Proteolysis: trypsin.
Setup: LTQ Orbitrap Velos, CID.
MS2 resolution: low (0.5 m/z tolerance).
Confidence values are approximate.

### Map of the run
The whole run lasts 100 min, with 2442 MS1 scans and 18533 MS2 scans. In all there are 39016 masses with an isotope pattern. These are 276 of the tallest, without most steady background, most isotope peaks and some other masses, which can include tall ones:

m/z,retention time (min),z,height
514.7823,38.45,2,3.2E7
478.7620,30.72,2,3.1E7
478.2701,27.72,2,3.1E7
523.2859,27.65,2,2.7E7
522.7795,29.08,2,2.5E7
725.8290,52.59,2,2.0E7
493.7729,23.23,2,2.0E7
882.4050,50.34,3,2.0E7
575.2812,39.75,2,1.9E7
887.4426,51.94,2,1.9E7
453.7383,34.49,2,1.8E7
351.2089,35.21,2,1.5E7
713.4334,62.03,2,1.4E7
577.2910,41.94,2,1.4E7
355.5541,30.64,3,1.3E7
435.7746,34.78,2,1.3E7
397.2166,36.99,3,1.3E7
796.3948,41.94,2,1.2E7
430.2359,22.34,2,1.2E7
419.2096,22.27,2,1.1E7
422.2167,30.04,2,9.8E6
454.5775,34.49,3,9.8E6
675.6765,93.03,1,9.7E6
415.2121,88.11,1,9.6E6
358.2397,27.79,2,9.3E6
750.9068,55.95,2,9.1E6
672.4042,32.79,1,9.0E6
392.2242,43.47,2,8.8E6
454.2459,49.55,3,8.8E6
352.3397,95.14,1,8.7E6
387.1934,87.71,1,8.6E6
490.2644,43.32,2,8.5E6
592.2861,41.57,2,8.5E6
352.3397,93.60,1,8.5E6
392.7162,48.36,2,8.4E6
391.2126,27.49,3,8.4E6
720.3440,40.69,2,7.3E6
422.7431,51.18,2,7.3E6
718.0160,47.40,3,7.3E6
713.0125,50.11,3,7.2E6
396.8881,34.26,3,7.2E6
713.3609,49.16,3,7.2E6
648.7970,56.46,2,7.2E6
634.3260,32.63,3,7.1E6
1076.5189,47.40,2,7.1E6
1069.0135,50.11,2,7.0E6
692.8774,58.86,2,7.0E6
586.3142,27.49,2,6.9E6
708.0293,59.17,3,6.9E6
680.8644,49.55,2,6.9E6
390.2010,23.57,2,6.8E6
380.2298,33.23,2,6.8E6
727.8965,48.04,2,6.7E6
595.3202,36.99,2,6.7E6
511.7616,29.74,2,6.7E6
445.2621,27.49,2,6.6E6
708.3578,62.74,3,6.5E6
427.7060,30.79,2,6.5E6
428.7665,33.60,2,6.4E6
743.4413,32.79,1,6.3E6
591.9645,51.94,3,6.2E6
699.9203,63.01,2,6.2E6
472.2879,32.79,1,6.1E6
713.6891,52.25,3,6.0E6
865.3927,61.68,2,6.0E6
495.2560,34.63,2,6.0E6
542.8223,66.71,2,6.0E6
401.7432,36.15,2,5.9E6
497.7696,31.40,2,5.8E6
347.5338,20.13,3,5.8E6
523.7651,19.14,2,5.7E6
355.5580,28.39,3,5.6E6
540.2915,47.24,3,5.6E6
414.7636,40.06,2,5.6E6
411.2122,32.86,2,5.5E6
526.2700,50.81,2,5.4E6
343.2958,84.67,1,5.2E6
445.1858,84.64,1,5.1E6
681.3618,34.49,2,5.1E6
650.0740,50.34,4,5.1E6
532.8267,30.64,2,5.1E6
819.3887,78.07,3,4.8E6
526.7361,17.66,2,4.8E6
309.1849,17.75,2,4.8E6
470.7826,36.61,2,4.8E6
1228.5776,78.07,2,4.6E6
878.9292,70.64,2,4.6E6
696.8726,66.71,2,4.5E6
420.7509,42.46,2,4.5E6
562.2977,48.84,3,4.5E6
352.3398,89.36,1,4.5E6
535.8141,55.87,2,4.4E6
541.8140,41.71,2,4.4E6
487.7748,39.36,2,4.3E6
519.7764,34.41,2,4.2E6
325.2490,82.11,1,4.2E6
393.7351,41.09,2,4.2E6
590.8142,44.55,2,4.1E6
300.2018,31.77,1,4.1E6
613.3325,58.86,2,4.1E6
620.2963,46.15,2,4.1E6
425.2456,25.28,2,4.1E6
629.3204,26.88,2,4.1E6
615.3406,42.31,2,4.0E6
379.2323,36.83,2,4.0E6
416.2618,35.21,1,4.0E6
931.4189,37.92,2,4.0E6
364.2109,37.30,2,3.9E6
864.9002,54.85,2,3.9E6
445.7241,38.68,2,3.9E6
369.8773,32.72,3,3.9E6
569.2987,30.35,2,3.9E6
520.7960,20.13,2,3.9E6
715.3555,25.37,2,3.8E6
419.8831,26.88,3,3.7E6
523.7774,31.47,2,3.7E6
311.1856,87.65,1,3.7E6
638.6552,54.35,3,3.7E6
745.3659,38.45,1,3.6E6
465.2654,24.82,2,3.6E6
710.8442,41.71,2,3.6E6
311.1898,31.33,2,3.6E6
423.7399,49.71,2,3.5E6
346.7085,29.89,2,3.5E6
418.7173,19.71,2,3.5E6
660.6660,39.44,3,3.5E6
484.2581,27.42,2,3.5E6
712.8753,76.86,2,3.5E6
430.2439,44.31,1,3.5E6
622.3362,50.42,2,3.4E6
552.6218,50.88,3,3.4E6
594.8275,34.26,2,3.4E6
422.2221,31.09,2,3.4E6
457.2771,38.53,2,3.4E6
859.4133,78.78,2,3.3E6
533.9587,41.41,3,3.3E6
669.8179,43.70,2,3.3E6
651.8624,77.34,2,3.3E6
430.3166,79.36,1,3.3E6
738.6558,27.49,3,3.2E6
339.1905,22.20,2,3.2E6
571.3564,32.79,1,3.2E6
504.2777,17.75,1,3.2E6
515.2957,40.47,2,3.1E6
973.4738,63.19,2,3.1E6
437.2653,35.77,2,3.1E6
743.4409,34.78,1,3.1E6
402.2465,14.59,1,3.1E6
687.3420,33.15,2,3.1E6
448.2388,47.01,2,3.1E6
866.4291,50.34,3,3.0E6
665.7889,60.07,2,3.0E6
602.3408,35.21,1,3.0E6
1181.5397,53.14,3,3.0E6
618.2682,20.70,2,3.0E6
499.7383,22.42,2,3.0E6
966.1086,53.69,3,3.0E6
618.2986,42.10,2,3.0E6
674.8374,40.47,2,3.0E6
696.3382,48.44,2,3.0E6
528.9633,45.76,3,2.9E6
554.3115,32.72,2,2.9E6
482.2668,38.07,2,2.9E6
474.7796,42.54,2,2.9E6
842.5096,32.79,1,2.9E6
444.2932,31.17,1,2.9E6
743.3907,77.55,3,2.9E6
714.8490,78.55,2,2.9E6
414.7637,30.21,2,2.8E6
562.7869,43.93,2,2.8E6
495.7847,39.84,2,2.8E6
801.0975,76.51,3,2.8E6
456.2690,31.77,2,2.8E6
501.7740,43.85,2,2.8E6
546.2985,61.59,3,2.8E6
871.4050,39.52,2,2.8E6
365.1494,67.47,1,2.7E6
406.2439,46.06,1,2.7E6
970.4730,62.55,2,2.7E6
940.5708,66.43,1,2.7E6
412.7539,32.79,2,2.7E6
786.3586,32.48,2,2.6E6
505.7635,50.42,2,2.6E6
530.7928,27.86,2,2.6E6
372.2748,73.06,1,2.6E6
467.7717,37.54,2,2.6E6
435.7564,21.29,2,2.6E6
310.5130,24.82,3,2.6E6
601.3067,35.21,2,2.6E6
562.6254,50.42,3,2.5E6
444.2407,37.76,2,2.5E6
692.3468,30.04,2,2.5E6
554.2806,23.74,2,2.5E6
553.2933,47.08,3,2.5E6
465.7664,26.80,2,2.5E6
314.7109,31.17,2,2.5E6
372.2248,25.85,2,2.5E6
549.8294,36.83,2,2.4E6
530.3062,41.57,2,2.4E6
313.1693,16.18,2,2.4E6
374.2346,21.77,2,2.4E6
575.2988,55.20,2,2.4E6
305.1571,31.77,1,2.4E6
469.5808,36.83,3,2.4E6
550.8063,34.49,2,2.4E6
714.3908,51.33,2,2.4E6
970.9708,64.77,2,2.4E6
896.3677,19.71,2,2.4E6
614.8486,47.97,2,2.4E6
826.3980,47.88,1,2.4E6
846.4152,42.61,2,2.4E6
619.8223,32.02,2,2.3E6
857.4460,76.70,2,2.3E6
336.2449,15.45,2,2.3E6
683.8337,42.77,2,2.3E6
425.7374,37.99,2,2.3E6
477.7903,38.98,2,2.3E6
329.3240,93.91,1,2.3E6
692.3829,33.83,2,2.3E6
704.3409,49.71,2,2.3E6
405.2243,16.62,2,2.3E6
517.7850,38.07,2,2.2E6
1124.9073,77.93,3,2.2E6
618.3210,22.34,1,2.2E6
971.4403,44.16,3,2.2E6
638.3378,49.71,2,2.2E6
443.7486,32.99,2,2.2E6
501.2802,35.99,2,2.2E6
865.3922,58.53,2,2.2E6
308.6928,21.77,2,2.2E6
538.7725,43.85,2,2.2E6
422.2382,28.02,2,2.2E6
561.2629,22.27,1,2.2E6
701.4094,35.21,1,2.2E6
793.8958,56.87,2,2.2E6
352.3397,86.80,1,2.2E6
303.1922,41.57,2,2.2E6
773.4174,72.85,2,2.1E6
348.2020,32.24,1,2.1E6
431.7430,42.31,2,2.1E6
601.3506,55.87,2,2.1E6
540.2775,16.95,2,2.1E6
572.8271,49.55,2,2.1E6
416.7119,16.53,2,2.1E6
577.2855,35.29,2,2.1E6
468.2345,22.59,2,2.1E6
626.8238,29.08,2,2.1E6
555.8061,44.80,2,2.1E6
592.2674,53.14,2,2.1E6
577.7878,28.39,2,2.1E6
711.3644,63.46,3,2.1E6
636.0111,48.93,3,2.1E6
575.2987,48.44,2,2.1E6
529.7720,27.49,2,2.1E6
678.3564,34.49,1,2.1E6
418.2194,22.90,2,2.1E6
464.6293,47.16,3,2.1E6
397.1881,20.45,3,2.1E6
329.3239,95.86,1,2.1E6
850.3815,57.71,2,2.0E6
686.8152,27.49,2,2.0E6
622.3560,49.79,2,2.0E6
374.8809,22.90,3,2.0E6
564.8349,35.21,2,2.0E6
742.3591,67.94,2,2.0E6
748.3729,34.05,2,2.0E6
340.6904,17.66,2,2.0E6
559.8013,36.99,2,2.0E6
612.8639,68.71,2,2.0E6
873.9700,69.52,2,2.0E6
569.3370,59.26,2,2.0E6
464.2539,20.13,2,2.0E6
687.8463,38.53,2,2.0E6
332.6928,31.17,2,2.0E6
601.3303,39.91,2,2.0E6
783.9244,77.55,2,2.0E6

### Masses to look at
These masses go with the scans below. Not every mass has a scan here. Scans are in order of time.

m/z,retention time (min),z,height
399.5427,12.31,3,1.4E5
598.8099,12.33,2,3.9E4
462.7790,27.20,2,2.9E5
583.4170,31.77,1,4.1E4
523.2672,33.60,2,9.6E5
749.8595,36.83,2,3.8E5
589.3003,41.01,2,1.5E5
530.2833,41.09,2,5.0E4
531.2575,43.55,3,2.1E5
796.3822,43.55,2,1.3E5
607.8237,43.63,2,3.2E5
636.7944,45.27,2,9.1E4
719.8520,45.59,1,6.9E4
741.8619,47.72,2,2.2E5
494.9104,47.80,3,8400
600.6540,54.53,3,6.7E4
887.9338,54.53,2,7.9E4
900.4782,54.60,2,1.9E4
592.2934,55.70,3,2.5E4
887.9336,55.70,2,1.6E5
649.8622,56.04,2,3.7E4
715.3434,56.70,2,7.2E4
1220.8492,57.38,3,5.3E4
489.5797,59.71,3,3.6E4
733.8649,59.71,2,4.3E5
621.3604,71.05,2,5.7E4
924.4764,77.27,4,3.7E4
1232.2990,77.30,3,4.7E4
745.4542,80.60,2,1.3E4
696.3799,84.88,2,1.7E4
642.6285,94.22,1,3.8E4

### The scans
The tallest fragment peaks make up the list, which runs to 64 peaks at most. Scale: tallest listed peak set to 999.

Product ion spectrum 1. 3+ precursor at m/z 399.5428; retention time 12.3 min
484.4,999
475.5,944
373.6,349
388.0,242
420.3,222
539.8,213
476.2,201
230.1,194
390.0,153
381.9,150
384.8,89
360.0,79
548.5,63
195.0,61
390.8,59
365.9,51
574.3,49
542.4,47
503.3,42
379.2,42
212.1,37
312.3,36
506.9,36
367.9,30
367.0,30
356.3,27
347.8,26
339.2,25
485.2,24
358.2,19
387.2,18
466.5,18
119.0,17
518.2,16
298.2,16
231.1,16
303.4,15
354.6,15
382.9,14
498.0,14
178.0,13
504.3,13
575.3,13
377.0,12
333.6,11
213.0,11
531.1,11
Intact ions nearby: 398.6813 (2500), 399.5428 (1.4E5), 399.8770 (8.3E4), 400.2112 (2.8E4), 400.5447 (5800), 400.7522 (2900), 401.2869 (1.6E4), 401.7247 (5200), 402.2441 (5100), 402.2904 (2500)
Peak annotations: 212.1: b2-18, 230.1: b2, 312.3: b6^2+, 356.3: y6^2+, 384.8: y7^2+, 390.0: y3, 420.3: y8^2+, 484.4: y9^2+, 503.3: y4, 504.3: y4 isotope, 548.5: y10^2+, 574.3: y5, 575.3: y5 isotope
Peptide call: TQQAGHAIQSR (0.99)

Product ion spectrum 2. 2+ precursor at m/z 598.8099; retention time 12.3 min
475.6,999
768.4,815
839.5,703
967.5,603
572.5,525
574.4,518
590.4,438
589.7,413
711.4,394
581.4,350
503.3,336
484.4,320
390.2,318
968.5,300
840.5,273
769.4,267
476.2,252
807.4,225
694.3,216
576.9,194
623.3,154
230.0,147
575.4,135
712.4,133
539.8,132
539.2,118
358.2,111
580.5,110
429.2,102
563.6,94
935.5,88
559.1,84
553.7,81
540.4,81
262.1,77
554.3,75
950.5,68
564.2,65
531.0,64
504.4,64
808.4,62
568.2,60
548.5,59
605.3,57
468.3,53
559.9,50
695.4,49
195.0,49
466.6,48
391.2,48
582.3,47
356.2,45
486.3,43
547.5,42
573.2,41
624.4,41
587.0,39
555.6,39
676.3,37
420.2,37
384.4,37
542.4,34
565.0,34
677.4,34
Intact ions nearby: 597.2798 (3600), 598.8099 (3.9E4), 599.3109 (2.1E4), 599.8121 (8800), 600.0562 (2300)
The same neutral mass as scan 1, at another charge and at about the same time. The peaks in common include that scan's b2, y3, y4, y5, y6^2+, y8^2+, y9^2+ and y10^2+.
Peak annotations: 230.0: b2, 262.1: y2, 356.2: y6^2+, 358.2: b3, 390.2: y3, 391.2: y3 isotope, 420.2: y8^2+, 429.2: b4, 484.4: y9^2+, 503.3: y4, 504.4: y4 isotope, 548.5: y10^2+, 574.4: y5, 575.4: y5 isotope, 589.7: p-18^2+, 605.3: b6-18, 623.3: b6, 624.4: b6 isotope, 676.3: b7-18, 694.3: b7, 695.4: b7 isotope, 711.4: y6, 712.4: y6 isotope, 768.4: y7, 769.4: y7 isotope, 807.4: b8, 808.4: b8 isotope, 839.5: y8, 840.5: y8 isotope, 935.5: b9, 950.5: y9-17, 967.5: y9, 968.5: y9 isotope
Peptide call: TQQAGHAIQSR (0.99)

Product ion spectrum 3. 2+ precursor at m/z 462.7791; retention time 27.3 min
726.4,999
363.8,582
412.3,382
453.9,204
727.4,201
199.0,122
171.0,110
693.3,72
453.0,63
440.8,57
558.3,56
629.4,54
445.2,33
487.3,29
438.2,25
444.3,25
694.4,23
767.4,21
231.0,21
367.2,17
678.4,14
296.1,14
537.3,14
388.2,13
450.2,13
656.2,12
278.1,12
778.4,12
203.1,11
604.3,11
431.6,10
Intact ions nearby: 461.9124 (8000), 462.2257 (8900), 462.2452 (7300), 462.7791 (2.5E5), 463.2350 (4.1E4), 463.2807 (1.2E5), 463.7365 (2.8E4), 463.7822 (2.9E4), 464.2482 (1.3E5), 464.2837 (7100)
Peak annotations: 171.0: a2, 199.0: b2, 278.1: b3-18, 296.1: b3, 363.8: y7^2+, 367.2: b4, 388.2: y3, 412.3: y8^2+, 438.2: b5, 453.9: p-18^2+, 487.3: y4, 558.3: y5, 629.4: y6, 726.4: y7, 727.4: y7 isotope, 778.4: b8
Peptide call: TPPAAVQLK (0.99)

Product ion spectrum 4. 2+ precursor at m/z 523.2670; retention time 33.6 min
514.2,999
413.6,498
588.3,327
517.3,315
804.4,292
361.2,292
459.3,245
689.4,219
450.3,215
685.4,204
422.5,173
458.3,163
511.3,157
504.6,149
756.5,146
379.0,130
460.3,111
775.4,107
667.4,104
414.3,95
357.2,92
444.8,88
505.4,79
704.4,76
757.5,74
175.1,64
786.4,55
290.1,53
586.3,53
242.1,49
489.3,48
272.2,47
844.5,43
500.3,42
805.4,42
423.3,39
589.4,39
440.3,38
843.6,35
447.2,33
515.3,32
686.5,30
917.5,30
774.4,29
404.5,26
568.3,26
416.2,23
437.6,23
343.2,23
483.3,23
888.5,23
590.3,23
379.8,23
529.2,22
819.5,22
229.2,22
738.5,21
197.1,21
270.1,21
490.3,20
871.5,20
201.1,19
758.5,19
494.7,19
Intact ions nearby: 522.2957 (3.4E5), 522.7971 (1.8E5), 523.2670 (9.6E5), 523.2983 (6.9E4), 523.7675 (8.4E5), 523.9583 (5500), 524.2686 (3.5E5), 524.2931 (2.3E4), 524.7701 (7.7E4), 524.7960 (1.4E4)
Peak annotations: 175.1: y1, 242.1: b3, 272.2: y2-18, 290.1: y2, 343.2: y3-18, 357.2: b4, 361.2: y3, 440.3: b5-18, 450.3: y9-18^2+, 458.3: b5, 459.3: y9^2+, 460.3: y4, 500.3: y5-17, 511.3: b6-18, 514.2: p-18^2+, 517.3: y5, 529.2: b6, 568.3: b7-18, 586.3: b7, 588.3: y6, 589.4: y6 isotope, 667.4: b8-18, 685.4: b8, 686.5: b8 isotope, 689.4: y7, 738.5: b9-18, 756.5: b9, 757.5: b9 isotope, 786.4: y8-18, 804.4: y8, 805.4: y8 isotope, 871.5: b10, 917.5: y9
Peptide call: GALDTAGVADR (0.99)

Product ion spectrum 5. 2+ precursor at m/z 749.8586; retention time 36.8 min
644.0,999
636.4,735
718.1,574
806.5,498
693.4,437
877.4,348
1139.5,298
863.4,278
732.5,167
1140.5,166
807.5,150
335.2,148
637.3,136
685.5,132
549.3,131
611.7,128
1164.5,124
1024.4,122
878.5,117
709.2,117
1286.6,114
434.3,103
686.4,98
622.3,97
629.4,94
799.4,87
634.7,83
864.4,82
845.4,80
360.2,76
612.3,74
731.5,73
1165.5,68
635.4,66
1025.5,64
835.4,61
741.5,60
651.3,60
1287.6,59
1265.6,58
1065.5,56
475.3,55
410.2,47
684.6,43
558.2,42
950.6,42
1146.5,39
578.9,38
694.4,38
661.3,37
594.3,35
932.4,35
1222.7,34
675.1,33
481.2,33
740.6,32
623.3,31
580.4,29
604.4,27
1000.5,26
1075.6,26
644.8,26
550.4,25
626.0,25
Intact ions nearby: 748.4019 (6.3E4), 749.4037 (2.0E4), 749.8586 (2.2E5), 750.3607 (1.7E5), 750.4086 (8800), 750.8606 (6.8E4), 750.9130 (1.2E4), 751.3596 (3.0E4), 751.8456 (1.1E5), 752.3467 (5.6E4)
Peak annotations: 335.2: y3, 360.2: b3, 434.3: y4, 475.3: b4, 549.3: y5, 550.4: y5 isotope, 594.3: a5, 622.3: b5, 623.3: b5 isotope, 636.4: y6, 637.3: y6 isotope, 644.0: y12^2+, 693.4: b6 or y13^2+, 731.5: y7-18, 732.5: y7-17 or b7-18, 806.5: y8, 807.5: y8 isotope, 835.4: a8, 845.4: b8-18, 863.4: b8, 864.4: b8 isotope, 877.4: y9, 878.5: y9 isotope, 932.4: b9-18, 950.6: b9, 1024.4: y10, 1025.5: y10 isotope, 1065.5: b10, 1139.5: y11, 1140.5: y11 isotope, 1146.5: b11-18, 1164.5: b11, 1165.5: b11 isotope, 1265.6: b12, 1286.6: y12, 1287.6: y12 isotope
Peptide call: IVM[+15.9949]DM[+15.9949]AGISDVTSK (0.99)

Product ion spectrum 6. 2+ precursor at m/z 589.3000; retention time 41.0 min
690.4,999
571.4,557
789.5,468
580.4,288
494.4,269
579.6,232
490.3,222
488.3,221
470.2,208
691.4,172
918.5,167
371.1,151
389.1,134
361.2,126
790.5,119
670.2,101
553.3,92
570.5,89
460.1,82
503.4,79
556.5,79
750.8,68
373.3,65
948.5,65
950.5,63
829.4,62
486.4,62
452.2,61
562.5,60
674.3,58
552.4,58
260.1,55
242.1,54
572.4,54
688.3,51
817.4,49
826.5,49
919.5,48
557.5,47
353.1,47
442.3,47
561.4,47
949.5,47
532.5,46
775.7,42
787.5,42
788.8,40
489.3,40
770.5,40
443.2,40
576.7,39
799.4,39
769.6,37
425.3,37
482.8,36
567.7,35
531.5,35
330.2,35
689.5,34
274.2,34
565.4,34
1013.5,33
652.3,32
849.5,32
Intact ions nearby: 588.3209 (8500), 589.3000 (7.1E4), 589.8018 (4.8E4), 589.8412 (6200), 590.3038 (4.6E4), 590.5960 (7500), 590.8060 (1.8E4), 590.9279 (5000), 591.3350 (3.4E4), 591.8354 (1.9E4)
Peak annotations: 242.1: b3-18, 260.1: b3, 361.2: y3, 371.1: b4-18, 389.1: b4, 460.1: y8^2+, 470.2: b5-18, 488.3: b5, 489.3: b5 isotope, 490.3: y4, 494.4: y9-18^2+, 580.4: p-18^2+, 670.2: b7-18, 690.4: y6, 691.4: y6 isotope, 789.5: y7, 790.5: y7 isotope, 799.4: b8-18, 817.4: b8, 918.5: y8, 919.5: y8 isotope, 1013.5: b10-18
Peptide call: DGSEVTVETLK (0.98)

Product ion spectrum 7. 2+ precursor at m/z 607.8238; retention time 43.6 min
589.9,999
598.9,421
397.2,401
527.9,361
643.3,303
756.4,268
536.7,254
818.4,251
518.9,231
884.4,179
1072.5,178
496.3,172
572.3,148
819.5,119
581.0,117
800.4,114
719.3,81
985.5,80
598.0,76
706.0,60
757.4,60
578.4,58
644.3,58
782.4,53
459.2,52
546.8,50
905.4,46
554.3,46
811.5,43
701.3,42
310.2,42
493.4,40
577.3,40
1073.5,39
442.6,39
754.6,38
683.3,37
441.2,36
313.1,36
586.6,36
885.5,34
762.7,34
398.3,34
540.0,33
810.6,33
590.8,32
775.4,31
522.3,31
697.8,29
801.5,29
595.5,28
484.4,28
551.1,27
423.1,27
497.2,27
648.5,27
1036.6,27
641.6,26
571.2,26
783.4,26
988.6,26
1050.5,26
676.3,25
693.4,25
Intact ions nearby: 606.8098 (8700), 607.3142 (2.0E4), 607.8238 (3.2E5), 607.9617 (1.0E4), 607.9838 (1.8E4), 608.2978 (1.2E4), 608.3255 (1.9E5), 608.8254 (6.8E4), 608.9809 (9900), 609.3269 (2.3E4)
Peak annotations: 310.2: y2, 313.1: b4-18, 397.2: y3, 398.3: y3 isotope, 441.2: b5-18, 459.2: b5, 496.3: y4, 497.2: y4 isotope, 527.9: y9-18^2+, 536.7: y9^2+, 554.3: b6-18, 572.3: b6, 598.9: p-18^2+, 643.3: y5, 644.3: y5 isotope, 701.3: b7-18, 719.3: b7, 756.4: y6, 757.4: y6 isotope, 800.4: b8-18, 818.4: b8, 819.5: b8 isotope, 884.4: y7, 885.5: y7 isotope, 905.4: b9, 985.5: y8, 1050.5: b10-18, 1072.5: y9, 1073.5: y9 isotope
Peptide call: AASTQLFVSYK (0.99)

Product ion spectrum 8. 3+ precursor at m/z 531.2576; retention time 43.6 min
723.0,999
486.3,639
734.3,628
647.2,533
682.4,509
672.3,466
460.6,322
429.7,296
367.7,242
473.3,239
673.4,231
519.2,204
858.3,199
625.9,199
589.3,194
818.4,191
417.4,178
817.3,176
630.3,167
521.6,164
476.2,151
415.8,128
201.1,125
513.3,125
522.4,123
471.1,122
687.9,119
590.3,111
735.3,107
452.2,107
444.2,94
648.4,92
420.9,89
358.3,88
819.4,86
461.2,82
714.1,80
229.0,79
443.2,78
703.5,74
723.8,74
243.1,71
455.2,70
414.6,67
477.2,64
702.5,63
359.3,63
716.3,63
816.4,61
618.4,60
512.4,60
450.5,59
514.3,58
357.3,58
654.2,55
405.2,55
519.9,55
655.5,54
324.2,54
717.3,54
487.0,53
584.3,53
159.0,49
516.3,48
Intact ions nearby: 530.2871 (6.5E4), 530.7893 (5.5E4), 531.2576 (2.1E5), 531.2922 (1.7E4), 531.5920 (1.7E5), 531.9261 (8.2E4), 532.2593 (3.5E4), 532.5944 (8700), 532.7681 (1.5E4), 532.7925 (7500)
Peak annotations: 159.0: immonium W, 201.1: a2 or y2-17, 229.0: b2, 324.2: y6^2+, 357.3: b3, 367.7: y7^2+, 420.9: b7-18^2+, 429.7: b7^2+, 460.6: y8^2+, 473.3: b8^2+, 618.4: y11^2+, 647.2: y6, 648.4: y6 isotope, 654.2: b6-18, 672.3: b6, 673.4: b6 isotope, 682.4: y12^2+, 687.9: b12^2+, 723.0: b13^2+, 734.3: y7, 735.3: y7 isotope, 858.3: b7
Peptide call: DLKVSEWSDDQAAK (0.99)

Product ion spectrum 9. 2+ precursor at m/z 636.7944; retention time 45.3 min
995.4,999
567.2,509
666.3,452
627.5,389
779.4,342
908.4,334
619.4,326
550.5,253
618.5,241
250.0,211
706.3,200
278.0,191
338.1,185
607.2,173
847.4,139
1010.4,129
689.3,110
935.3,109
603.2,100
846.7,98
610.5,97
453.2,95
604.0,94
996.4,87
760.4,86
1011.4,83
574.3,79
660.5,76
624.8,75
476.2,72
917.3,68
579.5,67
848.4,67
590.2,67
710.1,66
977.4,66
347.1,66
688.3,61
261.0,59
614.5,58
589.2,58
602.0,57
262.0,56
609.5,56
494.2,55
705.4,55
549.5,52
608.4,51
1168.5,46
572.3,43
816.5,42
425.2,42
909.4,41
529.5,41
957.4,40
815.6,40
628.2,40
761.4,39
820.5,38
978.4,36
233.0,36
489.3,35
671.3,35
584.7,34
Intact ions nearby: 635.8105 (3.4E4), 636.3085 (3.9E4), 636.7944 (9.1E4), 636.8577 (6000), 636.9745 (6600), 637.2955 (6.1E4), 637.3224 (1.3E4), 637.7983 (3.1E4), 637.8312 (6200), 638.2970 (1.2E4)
Peak annotations: 250.0: a2, 261.0: b2-17, 278.0: b2, 338.1: y2, 347.1: b3-18, 453.2: y3, 476.2: b4-18, 494.2: b4, 567.2: y4, 589.2: b5-18, 590.2: b5-17, 607.2: b5, 608.4: b5 isotope, 627.5: p-18^2+, 666.3: y5, 688.3: b6-18, 689.3: b6-17, 706.3: b6, 779.4: y6, 820.5: b7, 908.4: y7, 909.4: y7 isotope, 917.3: b8-18, 935.3: b8, 977.4: y8-18, 995.4: y8, 996.4: y8 isotope
Peptide call: NYSELVNDYR (0.99)

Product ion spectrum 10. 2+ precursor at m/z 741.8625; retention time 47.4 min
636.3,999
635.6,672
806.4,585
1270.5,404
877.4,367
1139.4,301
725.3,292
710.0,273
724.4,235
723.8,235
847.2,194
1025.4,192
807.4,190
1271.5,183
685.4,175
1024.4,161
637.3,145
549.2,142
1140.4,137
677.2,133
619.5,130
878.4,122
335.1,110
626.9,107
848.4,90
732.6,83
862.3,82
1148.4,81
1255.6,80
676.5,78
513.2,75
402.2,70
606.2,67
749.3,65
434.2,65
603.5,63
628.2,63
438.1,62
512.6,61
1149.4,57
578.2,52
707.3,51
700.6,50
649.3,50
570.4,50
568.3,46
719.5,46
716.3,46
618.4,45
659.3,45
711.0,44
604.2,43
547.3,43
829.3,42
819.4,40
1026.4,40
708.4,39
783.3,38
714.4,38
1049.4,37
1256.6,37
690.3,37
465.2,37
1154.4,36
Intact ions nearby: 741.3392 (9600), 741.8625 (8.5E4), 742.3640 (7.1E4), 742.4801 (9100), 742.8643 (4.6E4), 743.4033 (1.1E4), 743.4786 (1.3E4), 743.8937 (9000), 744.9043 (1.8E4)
Relative to scan 5, the neutral mass is about 15.99 Da lighter. Shared peaks include that scan's y3, y4, y5, y6, y8, y9, y10 and y11. Moved by the same mass: scan 5's b5 to 606.2, b8 to 847.2, b10 to 1049.4, b11 to 1148.4, y12 to 1270.5.
Peak annotations: 335.1: y3, 434.2: y4, 549.2: y5, 578.2: a5, 606.2: b5, 626.9: y12-18^2+, 635.6: y12^2+, 636.3: y6, 637.3: y6 isotope, 649.3: a6, 659.3: b6-18, 677.2: b6, 685.4: y13^2+, 716.3: b7-18, 732.6: p-18^2+, 749.3: y7, 806.4: y8, 807.4: y8 isotope, 819.4: a8, 829.3: b8-18, 847.2: b8, 848.4: b8 isotope, 877.4: y9, 878.4: y9 isotope, 1024.4: y10, 1049.4: b10, 1139.4: y11, 1140.4: y11 isotope, 1148.4: b11, 1149.4: b11 isotope, 1270.5: y12, 1271.5: y12 isotope
Peptide call: IVMDM[+15.9949]AGISDVTSK (0.99)

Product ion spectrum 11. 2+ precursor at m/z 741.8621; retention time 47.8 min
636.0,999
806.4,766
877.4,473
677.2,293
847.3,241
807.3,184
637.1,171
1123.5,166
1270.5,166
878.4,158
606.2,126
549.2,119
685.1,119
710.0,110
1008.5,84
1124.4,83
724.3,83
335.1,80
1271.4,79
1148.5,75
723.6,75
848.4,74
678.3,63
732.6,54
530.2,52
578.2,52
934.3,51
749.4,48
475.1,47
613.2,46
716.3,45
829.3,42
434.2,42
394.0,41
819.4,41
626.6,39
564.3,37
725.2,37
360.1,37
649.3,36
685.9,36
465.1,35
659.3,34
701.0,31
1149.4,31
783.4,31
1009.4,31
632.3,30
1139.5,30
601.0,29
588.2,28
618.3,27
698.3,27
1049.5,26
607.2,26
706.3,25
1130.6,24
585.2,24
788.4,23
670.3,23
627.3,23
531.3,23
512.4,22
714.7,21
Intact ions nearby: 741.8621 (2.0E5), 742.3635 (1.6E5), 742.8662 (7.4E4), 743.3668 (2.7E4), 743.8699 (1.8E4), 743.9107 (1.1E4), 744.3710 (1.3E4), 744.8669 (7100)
The same precursor as scan 10 and at about the same time. A modification may sit on another residue here, which would move the fragments between the two sites. The peaks in common include that scan's y4, y5, y7, y8, y9, y12, y12^2+ and y13^2+.
Peak annotations: 335.1: y3, 360.1: b3, 434.2: y4, 475.1: b4, 549.2: y5, 578.2: a5, 588.2: b5-18, 606.2: b5, 607.2: b5 isotope, 618.3: y6-18, 636.0: y12^2+, 659.3: b6-18, 677.2: b6, 678.3: b6 isotope, 685.1: y13^2+, 706.3: a7, 716.3: b7-18, 749.4: y7, 788.4: y8-18, 806.4: y8, 807.3: y8 isotope, 829.3: b8-18, 847.3: b8, 848.4: b8 isotope, 877.4: y9, 878.4: y9 isotope, 934.3: b9, 1008.5: y10, 1009.4: y10 isotope, 1049.5: b10, 1123.5: y11, 1124.4: y11 isotope, 1148.5: b11, 1149.4: b11 isotope, 1270.5: y12, 1271.4: y12 isotope
Peptide call: IVM[+15.9949]DMAGISDVTSK (0.99)

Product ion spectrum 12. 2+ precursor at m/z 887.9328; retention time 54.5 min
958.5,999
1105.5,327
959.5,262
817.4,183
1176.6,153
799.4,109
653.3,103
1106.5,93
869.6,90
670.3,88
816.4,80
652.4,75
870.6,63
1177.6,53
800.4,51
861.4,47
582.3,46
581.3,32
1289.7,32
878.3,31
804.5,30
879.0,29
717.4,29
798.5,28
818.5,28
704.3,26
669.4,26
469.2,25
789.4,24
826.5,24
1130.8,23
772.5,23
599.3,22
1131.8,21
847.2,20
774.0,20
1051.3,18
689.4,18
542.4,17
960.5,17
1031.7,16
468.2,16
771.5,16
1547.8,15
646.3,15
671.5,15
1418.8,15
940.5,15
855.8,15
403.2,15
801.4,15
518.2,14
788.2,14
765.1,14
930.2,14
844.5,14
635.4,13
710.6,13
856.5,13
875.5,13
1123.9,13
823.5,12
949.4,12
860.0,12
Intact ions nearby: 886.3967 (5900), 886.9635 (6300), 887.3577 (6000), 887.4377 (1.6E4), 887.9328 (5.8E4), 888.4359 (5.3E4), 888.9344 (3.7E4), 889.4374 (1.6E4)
Peak annotations: 403.2: y3, 469.2: b4-17, 518.2: y4, 581.3: b5-18, 582.3: b5-17, 599.3: b5, 646.3: y5, 652.4: b6-18, 653.3: b6-17, 670.3: b6, 671.5: b6 isotope, 717.4: y6, 789.4: a7, 799.4: b7-18, 804.5: y7, 817.4: b7, 818.5: b7 isotope, 861.4: y8, 879.0: p-18^2+, 958.5: y9, 959.5: y9 isotope, 1105.5: y10, 1106.5: y10 isotope, 1176.6: y11, 1177.6: y11 isotope, 1289.7: y12
Peptide call: QVQ[+0.9840]ELAFPGSAQDVER (0.55); alternatively Q[+0.9840]VQELAFPGSAQDVER (0.40)

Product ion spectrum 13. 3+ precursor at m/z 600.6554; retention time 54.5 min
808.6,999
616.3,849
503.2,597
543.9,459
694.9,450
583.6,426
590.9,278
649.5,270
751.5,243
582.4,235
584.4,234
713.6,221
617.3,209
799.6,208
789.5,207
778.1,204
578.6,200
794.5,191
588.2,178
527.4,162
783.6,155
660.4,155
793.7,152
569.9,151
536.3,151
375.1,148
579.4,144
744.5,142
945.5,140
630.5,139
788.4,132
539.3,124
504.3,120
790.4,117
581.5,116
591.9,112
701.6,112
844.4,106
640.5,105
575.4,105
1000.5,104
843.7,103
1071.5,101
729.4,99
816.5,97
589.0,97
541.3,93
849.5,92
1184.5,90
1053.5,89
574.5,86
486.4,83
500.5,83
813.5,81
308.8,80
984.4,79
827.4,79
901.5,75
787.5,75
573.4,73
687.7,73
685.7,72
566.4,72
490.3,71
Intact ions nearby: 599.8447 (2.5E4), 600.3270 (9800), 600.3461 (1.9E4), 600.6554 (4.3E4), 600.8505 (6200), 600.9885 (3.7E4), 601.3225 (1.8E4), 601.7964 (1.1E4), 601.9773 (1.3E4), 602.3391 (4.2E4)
Peak annotations: 308.8: y5^2+, 375.1: y3, 503.2: y4, 504.3: y4 isotope, 536.3: b10^2+, 541.3: b5, 566.4: y10^2+, 616.3: y5, 617.3: y5 isotope, 630.5: y11^2+, 640.5: b12-18^2+, 649.5: b12^2+, 694.9: y12^2+, 713.6: b13^2+, 729.4: y6, 751.5: y13^2+, 778.1: b14^2+, 808.6: y14^2+, 813.5: b15^2+, 816.5: y7, 827.4: a8, 844.4: y15^2+, 945.5: y8, 984.4: b9, 1071.5: b10, 1184.5: b11
Peptide call: LANIQ[+0.9840]KEGESILQEAR (0.95)

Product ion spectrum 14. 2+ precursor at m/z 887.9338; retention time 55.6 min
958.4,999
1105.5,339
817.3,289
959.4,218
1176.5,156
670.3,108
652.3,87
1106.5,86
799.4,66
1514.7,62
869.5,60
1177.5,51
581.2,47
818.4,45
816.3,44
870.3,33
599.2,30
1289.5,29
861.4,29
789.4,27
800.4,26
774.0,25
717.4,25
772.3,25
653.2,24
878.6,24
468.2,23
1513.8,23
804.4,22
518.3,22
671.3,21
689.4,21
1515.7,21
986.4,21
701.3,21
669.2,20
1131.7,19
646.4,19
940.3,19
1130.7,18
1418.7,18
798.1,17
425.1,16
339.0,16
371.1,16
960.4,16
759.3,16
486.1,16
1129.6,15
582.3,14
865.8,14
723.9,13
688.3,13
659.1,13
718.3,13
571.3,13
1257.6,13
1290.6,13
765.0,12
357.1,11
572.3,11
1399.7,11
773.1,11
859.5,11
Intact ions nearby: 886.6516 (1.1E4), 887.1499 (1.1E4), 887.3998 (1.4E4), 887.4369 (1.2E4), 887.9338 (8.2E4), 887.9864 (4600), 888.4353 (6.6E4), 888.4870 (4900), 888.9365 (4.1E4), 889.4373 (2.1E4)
Peak annotations: 468.2: b4-18, 518.3: y4, 581.2: b5-18, 599.2: b5, 652.3: b6-18, 670.3: b6, 671.3: b6 isotope, 717.4: y6, 718.3: y6 isotope, 774.0: y14^2+, 789.4: a7, 799.4: b7-18, 804.4: y7, 817.3: b7, 818.4: b7 isotope, 861.4: y8, 958.4: y9, 959.4: y9 isotope, 1105.5: y10, 1106.5: y10 isotope, 1176.5: y11, 1177.5: y11 isotope, 1257.6: b12, 1289.5: y12, 1290.6: y12 isotope
Peptide call: Q[+0.9840]VQELAFPGSAQDVER (0.90); alternatively QVQ[+0.9840]ELAFPGSAQDVER (0.05)

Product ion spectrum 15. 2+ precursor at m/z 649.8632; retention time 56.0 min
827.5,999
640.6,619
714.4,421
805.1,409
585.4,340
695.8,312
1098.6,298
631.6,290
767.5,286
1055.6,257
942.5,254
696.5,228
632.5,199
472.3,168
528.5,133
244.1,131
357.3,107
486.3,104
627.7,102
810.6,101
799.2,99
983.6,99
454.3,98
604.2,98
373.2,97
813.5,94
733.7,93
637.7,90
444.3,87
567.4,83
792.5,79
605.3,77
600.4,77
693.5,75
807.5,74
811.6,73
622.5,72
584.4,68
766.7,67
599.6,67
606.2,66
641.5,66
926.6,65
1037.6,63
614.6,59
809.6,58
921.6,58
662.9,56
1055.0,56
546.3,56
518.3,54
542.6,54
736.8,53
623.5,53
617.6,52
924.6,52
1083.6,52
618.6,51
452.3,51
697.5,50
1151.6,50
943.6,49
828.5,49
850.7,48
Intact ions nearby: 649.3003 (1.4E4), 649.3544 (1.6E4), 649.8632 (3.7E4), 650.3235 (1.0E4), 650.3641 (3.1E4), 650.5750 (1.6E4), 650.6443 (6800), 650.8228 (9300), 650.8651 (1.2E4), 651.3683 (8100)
Peak annotations: 244.1: y2, 357.3: y3, 373.2: b4, 444.3: a5, 454.3: b5-18, 472.3: b5, 486.3: y4, 567.4: b6-18 or y5-18, 585.4: y5 or b6, 600.4: y11^2+, 640.6: p-18^2+, 696.5: y6-18 or b7-18, 714.4: y6, 809.6: y7-18, 810.6: y7-17, 813.5: b8, 827.5: y7, 828.5: y7 isotope, 924.6: b9-18, 926.6: y8, 942.5: b9, 943.6: b9 isotope, 983.6: y9, 1037.6: b10-18, 1055.6: b10, 1098.6: y10
Peptide call: VTDGVLEVEIPK (0.99)

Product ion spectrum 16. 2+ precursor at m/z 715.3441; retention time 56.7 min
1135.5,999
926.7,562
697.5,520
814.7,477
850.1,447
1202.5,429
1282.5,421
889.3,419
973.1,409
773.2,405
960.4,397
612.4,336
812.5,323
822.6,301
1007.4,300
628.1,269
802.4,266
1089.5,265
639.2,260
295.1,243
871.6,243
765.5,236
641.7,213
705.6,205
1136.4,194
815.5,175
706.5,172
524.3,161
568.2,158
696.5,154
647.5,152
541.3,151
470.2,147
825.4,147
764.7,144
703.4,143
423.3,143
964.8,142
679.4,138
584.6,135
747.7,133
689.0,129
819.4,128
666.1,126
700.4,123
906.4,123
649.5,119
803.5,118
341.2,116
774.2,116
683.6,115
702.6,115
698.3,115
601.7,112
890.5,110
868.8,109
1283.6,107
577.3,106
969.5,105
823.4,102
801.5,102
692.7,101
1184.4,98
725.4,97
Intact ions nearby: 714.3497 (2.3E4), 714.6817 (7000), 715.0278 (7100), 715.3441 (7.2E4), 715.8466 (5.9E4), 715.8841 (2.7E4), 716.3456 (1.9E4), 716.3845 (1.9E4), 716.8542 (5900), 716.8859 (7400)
Peak annotations: 295.1: y2, 341.2: b3, 423.3: y3, 470.2: b4, 524.3: y4 or b5-17, 541.3: b5, 639.2: y5, 802.4: y6, 803.5: y6 isotope, 889.3: y7, 890.5: y7 isotope, 906.4: b8, 960.4: y8, 1007.4: b9, 1089.5: y9, 1135.5: b10, 1136.4: b10 isotope, 1202.5: y10, 1282.5: b11, 1283.6: b11 isotope
Peptide call: NILEASYDTKFE (0.99)

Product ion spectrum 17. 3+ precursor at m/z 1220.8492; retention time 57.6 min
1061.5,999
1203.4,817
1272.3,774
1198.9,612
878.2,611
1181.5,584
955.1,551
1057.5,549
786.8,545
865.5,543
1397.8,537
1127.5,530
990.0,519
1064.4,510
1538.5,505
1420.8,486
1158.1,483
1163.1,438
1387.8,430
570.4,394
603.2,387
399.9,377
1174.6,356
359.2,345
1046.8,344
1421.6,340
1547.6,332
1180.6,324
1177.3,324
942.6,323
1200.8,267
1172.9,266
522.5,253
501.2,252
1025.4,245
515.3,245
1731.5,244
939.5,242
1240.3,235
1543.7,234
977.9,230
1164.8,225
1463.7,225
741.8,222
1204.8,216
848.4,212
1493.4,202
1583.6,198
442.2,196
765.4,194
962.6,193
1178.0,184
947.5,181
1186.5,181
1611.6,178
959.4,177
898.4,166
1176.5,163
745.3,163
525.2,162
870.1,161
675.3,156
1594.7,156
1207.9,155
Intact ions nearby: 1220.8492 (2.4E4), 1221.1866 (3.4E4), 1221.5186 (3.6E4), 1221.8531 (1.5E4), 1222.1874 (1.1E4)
Peak annotations: none made
Peptide call: none found

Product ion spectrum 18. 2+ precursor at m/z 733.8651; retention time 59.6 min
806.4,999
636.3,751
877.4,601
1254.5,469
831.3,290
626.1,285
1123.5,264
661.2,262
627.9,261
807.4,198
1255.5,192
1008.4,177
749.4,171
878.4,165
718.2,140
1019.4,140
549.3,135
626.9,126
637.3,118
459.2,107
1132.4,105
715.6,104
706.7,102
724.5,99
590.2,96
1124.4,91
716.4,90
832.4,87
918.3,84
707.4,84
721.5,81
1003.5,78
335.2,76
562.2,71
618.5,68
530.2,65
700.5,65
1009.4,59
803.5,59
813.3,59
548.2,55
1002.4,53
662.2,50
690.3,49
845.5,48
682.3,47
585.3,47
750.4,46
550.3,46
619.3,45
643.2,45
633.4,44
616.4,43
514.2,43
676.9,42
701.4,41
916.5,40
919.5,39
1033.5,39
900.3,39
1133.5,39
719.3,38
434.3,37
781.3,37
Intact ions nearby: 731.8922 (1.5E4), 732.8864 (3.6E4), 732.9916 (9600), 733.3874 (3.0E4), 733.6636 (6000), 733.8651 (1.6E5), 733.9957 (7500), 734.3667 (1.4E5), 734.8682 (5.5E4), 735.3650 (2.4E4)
Relative to scan 11, the neutral mass is about 15.99 Da lighter. Shared peaks include that scan's y3, y4, y5, y7, y8, y9, y10 and y11. Moved by the same mass: that scan's b4 to 459.2, b5 to 590.2, b6 to 661.2, b8 to 831.3, b9 to 918.3.
Peak annotations: 335.2: y3, 434.3: y4, 459.2: b4, 549.3: y5, 550.3: y5 isotope, 590.2: b5, 619.3: y6-17, 627.9: y12^2+, 633.4: a6, 636.3: y6, 637.3: y6 isotope, 643.2: b6-18, 661.2: b6, 662.2: b6 isotope, 690.3: a7, 718.2: b7, 719.3: b7 isotope, 749.4: y7, 750.4: y7 isotope, 803.5: a8, 806.4: y8, 807.4: y8 isotope, 813.3: b8-18, 831.3: b8, 832.4: b8 isotope, 877.4: y9, 878.4: y9 isotope, 918.3: b9, 919.5: b9 isotope, 1008.4: y10, 1009.4: y10 isotope, 1033.5: b10, 1123.5: y11, 1124.4: y11 isotope, 1132.4: b11, 1133.5: b11 isotope, 1254.5: y12, 1255.5: y12 isotope
Peptide call: IVMDMAGISDVTSK (0.99)

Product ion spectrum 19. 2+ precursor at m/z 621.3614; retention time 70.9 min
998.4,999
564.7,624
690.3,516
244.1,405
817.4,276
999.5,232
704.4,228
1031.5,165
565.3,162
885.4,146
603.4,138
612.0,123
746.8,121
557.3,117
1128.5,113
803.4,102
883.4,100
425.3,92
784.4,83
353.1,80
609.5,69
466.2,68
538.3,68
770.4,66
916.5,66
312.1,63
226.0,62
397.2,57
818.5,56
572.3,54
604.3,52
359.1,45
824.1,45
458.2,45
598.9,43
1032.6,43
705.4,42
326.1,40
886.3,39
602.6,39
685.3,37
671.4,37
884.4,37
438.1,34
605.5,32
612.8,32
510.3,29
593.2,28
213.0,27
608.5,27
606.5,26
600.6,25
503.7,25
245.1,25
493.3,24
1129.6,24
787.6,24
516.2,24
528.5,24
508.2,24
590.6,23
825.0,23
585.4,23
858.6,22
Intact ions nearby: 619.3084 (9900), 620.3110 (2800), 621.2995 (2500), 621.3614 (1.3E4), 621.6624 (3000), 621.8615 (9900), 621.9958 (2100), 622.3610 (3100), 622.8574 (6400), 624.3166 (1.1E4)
Peak annotations: 226.0: y2-18, 244.1: y2, 326.1: b3, 353.1: y6^2+, 359.1: y3, 397.2: a4, 425.3: b4, 458.2: y4, 516.2: y9^2+, 538.3: b5, 557.3: y5, 564.7: y10^2+, 685.3: b6, 704.4: y6, 705.4: y6 isotope, 784.4: b7, 817.4: y7, 818.5: y7 isotope, 883.4: b8, 884.4: b8 isotope, 916.5: y8, 998.4: b9, 999.5: b9 isotope, 1031.5: y9, 1032.6: y9 isotope, 1128.5: y10, 1129.6: y10 isotope
Peptide call: IPDVLFVVDPK (0.99)

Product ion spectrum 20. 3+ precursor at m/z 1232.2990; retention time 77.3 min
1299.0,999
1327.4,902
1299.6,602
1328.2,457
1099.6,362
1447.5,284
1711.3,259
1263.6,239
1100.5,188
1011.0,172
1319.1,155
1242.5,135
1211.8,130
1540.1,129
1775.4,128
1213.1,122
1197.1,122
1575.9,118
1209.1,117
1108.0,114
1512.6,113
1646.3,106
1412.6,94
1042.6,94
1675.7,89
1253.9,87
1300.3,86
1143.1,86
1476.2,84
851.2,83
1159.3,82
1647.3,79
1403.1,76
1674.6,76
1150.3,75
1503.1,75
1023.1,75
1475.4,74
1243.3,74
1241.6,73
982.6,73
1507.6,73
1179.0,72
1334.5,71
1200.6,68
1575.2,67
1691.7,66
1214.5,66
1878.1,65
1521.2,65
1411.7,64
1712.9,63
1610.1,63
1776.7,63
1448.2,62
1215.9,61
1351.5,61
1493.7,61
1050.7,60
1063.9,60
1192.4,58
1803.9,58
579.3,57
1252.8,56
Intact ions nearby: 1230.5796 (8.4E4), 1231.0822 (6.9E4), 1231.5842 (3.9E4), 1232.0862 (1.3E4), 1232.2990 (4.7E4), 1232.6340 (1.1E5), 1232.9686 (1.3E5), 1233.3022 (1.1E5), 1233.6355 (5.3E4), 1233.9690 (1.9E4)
Peak annotations: 1011.0: y24^2+, 1042.6: y12, 1099.6: y13, 1100.5: y13 isotope, 1241.6: y15, 1242.5: y28^2+, 1263.6: b25^2+, 1299.0: b26^2+, 1299.6: y29^2+, 1327.4: b27^2+, 1475.4: b31^2+, 1575.2: b34^2+, 1646.3: b36^2+, 1775.4: b38^2+, 1803.9: b16
Peptide call: EVNELATVLKDEYGIEPAAAAVAVAAGPAAGGAAAAEEK (0.90)

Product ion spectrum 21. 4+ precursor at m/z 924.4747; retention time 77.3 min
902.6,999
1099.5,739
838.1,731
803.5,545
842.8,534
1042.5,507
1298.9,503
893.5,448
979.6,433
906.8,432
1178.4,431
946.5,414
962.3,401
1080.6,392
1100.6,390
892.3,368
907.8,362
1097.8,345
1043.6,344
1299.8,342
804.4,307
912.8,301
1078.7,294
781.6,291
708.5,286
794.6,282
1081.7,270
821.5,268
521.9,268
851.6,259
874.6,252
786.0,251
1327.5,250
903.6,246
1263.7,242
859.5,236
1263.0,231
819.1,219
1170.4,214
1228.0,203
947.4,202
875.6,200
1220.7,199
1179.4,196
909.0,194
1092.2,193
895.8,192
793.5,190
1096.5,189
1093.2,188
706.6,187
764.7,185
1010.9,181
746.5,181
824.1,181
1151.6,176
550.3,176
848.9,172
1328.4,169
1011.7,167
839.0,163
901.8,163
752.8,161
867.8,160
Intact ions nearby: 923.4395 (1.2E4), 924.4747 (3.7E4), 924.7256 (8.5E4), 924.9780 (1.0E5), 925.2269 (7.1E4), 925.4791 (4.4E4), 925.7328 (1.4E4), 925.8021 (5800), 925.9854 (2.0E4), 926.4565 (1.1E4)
The same neutral mass as scan 20, at another charge and at about the same time. The peaks in common include that scan's b26^2+, b27^2+, y12, y13 and y24^2+.
Peak annotations: 521.9: y12^2+, 550.3: y13^2+, 706.6: y17^2+, 746.5: y8, 752.8: b13^2+, 781.6: b14^2+, 803.5: y9, 804.4: y9 isotope, 838.1: b15^2+, 874.6: y10, 902.6: b16^2+, 946.5: y23^2+, 1010.9: y24^2+, 1042.5: y12, 1043.6: y12 isotope, 1096.5: y26^2+, 1097.8: b10, 1099.5: y13, 1100.6: y13 isotope, 1170.4: y14, 1178.4: b23^2+, 1228.0: b24^2+, 1298.9: b26^2+, 1327.5: b27^2+
Peptide call: EVNELATVLKDEYGIEPAAAAVAVAAGPAAGGAAAAEEK (0.90)

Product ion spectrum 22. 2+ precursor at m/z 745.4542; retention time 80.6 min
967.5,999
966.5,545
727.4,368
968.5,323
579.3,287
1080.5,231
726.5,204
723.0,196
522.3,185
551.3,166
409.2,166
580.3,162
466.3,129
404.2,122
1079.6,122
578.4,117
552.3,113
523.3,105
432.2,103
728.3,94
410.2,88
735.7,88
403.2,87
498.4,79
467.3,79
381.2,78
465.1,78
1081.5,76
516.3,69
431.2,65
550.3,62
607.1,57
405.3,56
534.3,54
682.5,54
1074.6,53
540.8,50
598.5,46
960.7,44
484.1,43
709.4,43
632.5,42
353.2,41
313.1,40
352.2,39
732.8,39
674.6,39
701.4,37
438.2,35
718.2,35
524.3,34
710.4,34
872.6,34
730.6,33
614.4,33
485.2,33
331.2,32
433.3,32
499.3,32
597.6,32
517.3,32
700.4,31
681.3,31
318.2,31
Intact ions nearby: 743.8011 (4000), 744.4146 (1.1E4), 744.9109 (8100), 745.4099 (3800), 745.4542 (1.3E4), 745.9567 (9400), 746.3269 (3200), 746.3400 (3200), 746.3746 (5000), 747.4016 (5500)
Peak annotations: none made
Peptide call: no peptide assigned

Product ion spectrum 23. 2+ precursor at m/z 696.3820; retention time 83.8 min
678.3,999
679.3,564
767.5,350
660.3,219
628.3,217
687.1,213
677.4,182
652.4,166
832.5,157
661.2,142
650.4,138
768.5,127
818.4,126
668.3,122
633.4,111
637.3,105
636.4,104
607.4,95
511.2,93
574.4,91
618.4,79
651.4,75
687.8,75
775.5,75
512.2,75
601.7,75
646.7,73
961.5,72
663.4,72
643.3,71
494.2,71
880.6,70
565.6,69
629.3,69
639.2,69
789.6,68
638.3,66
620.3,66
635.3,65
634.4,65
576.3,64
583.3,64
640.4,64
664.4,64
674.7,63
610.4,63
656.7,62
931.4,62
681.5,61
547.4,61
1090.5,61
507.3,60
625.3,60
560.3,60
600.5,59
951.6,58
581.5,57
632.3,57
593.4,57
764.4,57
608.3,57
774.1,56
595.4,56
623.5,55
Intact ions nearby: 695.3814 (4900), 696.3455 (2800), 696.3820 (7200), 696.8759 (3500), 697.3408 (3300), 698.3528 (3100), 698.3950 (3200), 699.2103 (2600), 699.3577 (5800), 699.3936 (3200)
Peak annotations: none made
Peptide call: no confident match

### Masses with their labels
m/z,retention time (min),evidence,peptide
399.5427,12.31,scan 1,TQQAGHAIQSR
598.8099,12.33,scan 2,TQQAGHAIQSR
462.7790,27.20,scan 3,TPPAAVQLK
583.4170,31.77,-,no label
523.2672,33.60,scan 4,GALDTAGVADR
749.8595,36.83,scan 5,IVM[+15.9949]DM[+15.9949]AGISDVTSK
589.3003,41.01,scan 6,DGSEVTVETLK
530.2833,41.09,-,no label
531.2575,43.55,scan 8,DLKVSEWSDDQAAK
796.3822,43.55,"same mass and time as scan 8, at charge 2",DLKVSEWSDDQAAK
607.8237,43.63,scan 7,AASTQLFVSYK
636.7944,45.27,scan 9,NYSELVNDYR
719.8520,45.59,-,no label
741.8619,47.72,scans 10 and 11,IVM[+15.9949]DMAGISDVTSK
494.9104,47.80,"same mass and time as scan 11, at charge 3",IVM[+15.9949]DMAGISDVTSK
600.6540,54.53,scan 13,LANIQ[+0.9840]KEGESILQEAR
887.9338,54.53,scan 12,QVQ[+0.9840]ELAFPGSAQDVER (site uncertain)
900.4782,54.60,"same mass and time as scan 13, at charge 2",LANIQ[+0.9840]KEGESILQEAR
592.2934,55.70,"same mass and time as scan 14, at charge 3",Q[+0.9840]VQELAFPGSAQDVER (site uncertain)
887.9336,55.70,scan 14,Q[+0.9840]VQELAFPGSAQDVER (site uncertain)
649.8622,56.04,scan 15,VTDGVLEVEIPK
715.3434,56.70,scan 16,NILEASYDTKFE
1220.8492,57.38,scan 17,no label
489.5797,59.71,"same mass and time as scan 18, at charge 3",IVMDMAGISDVTSK
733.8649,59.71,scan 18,IVMDMAGISDVTSK
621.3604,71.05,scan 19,IPDVLFVVDPK
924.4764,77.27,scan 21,EVNELATVLKDEYGIEPAAAAVAVAAGPAAGGAAAAEEK
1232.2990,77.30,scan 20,EVNELATVLKDEYGIEPAAAAVAVAAGPAAGGAAAAEEK
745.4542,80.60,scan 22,no label
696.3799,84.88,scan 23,no label
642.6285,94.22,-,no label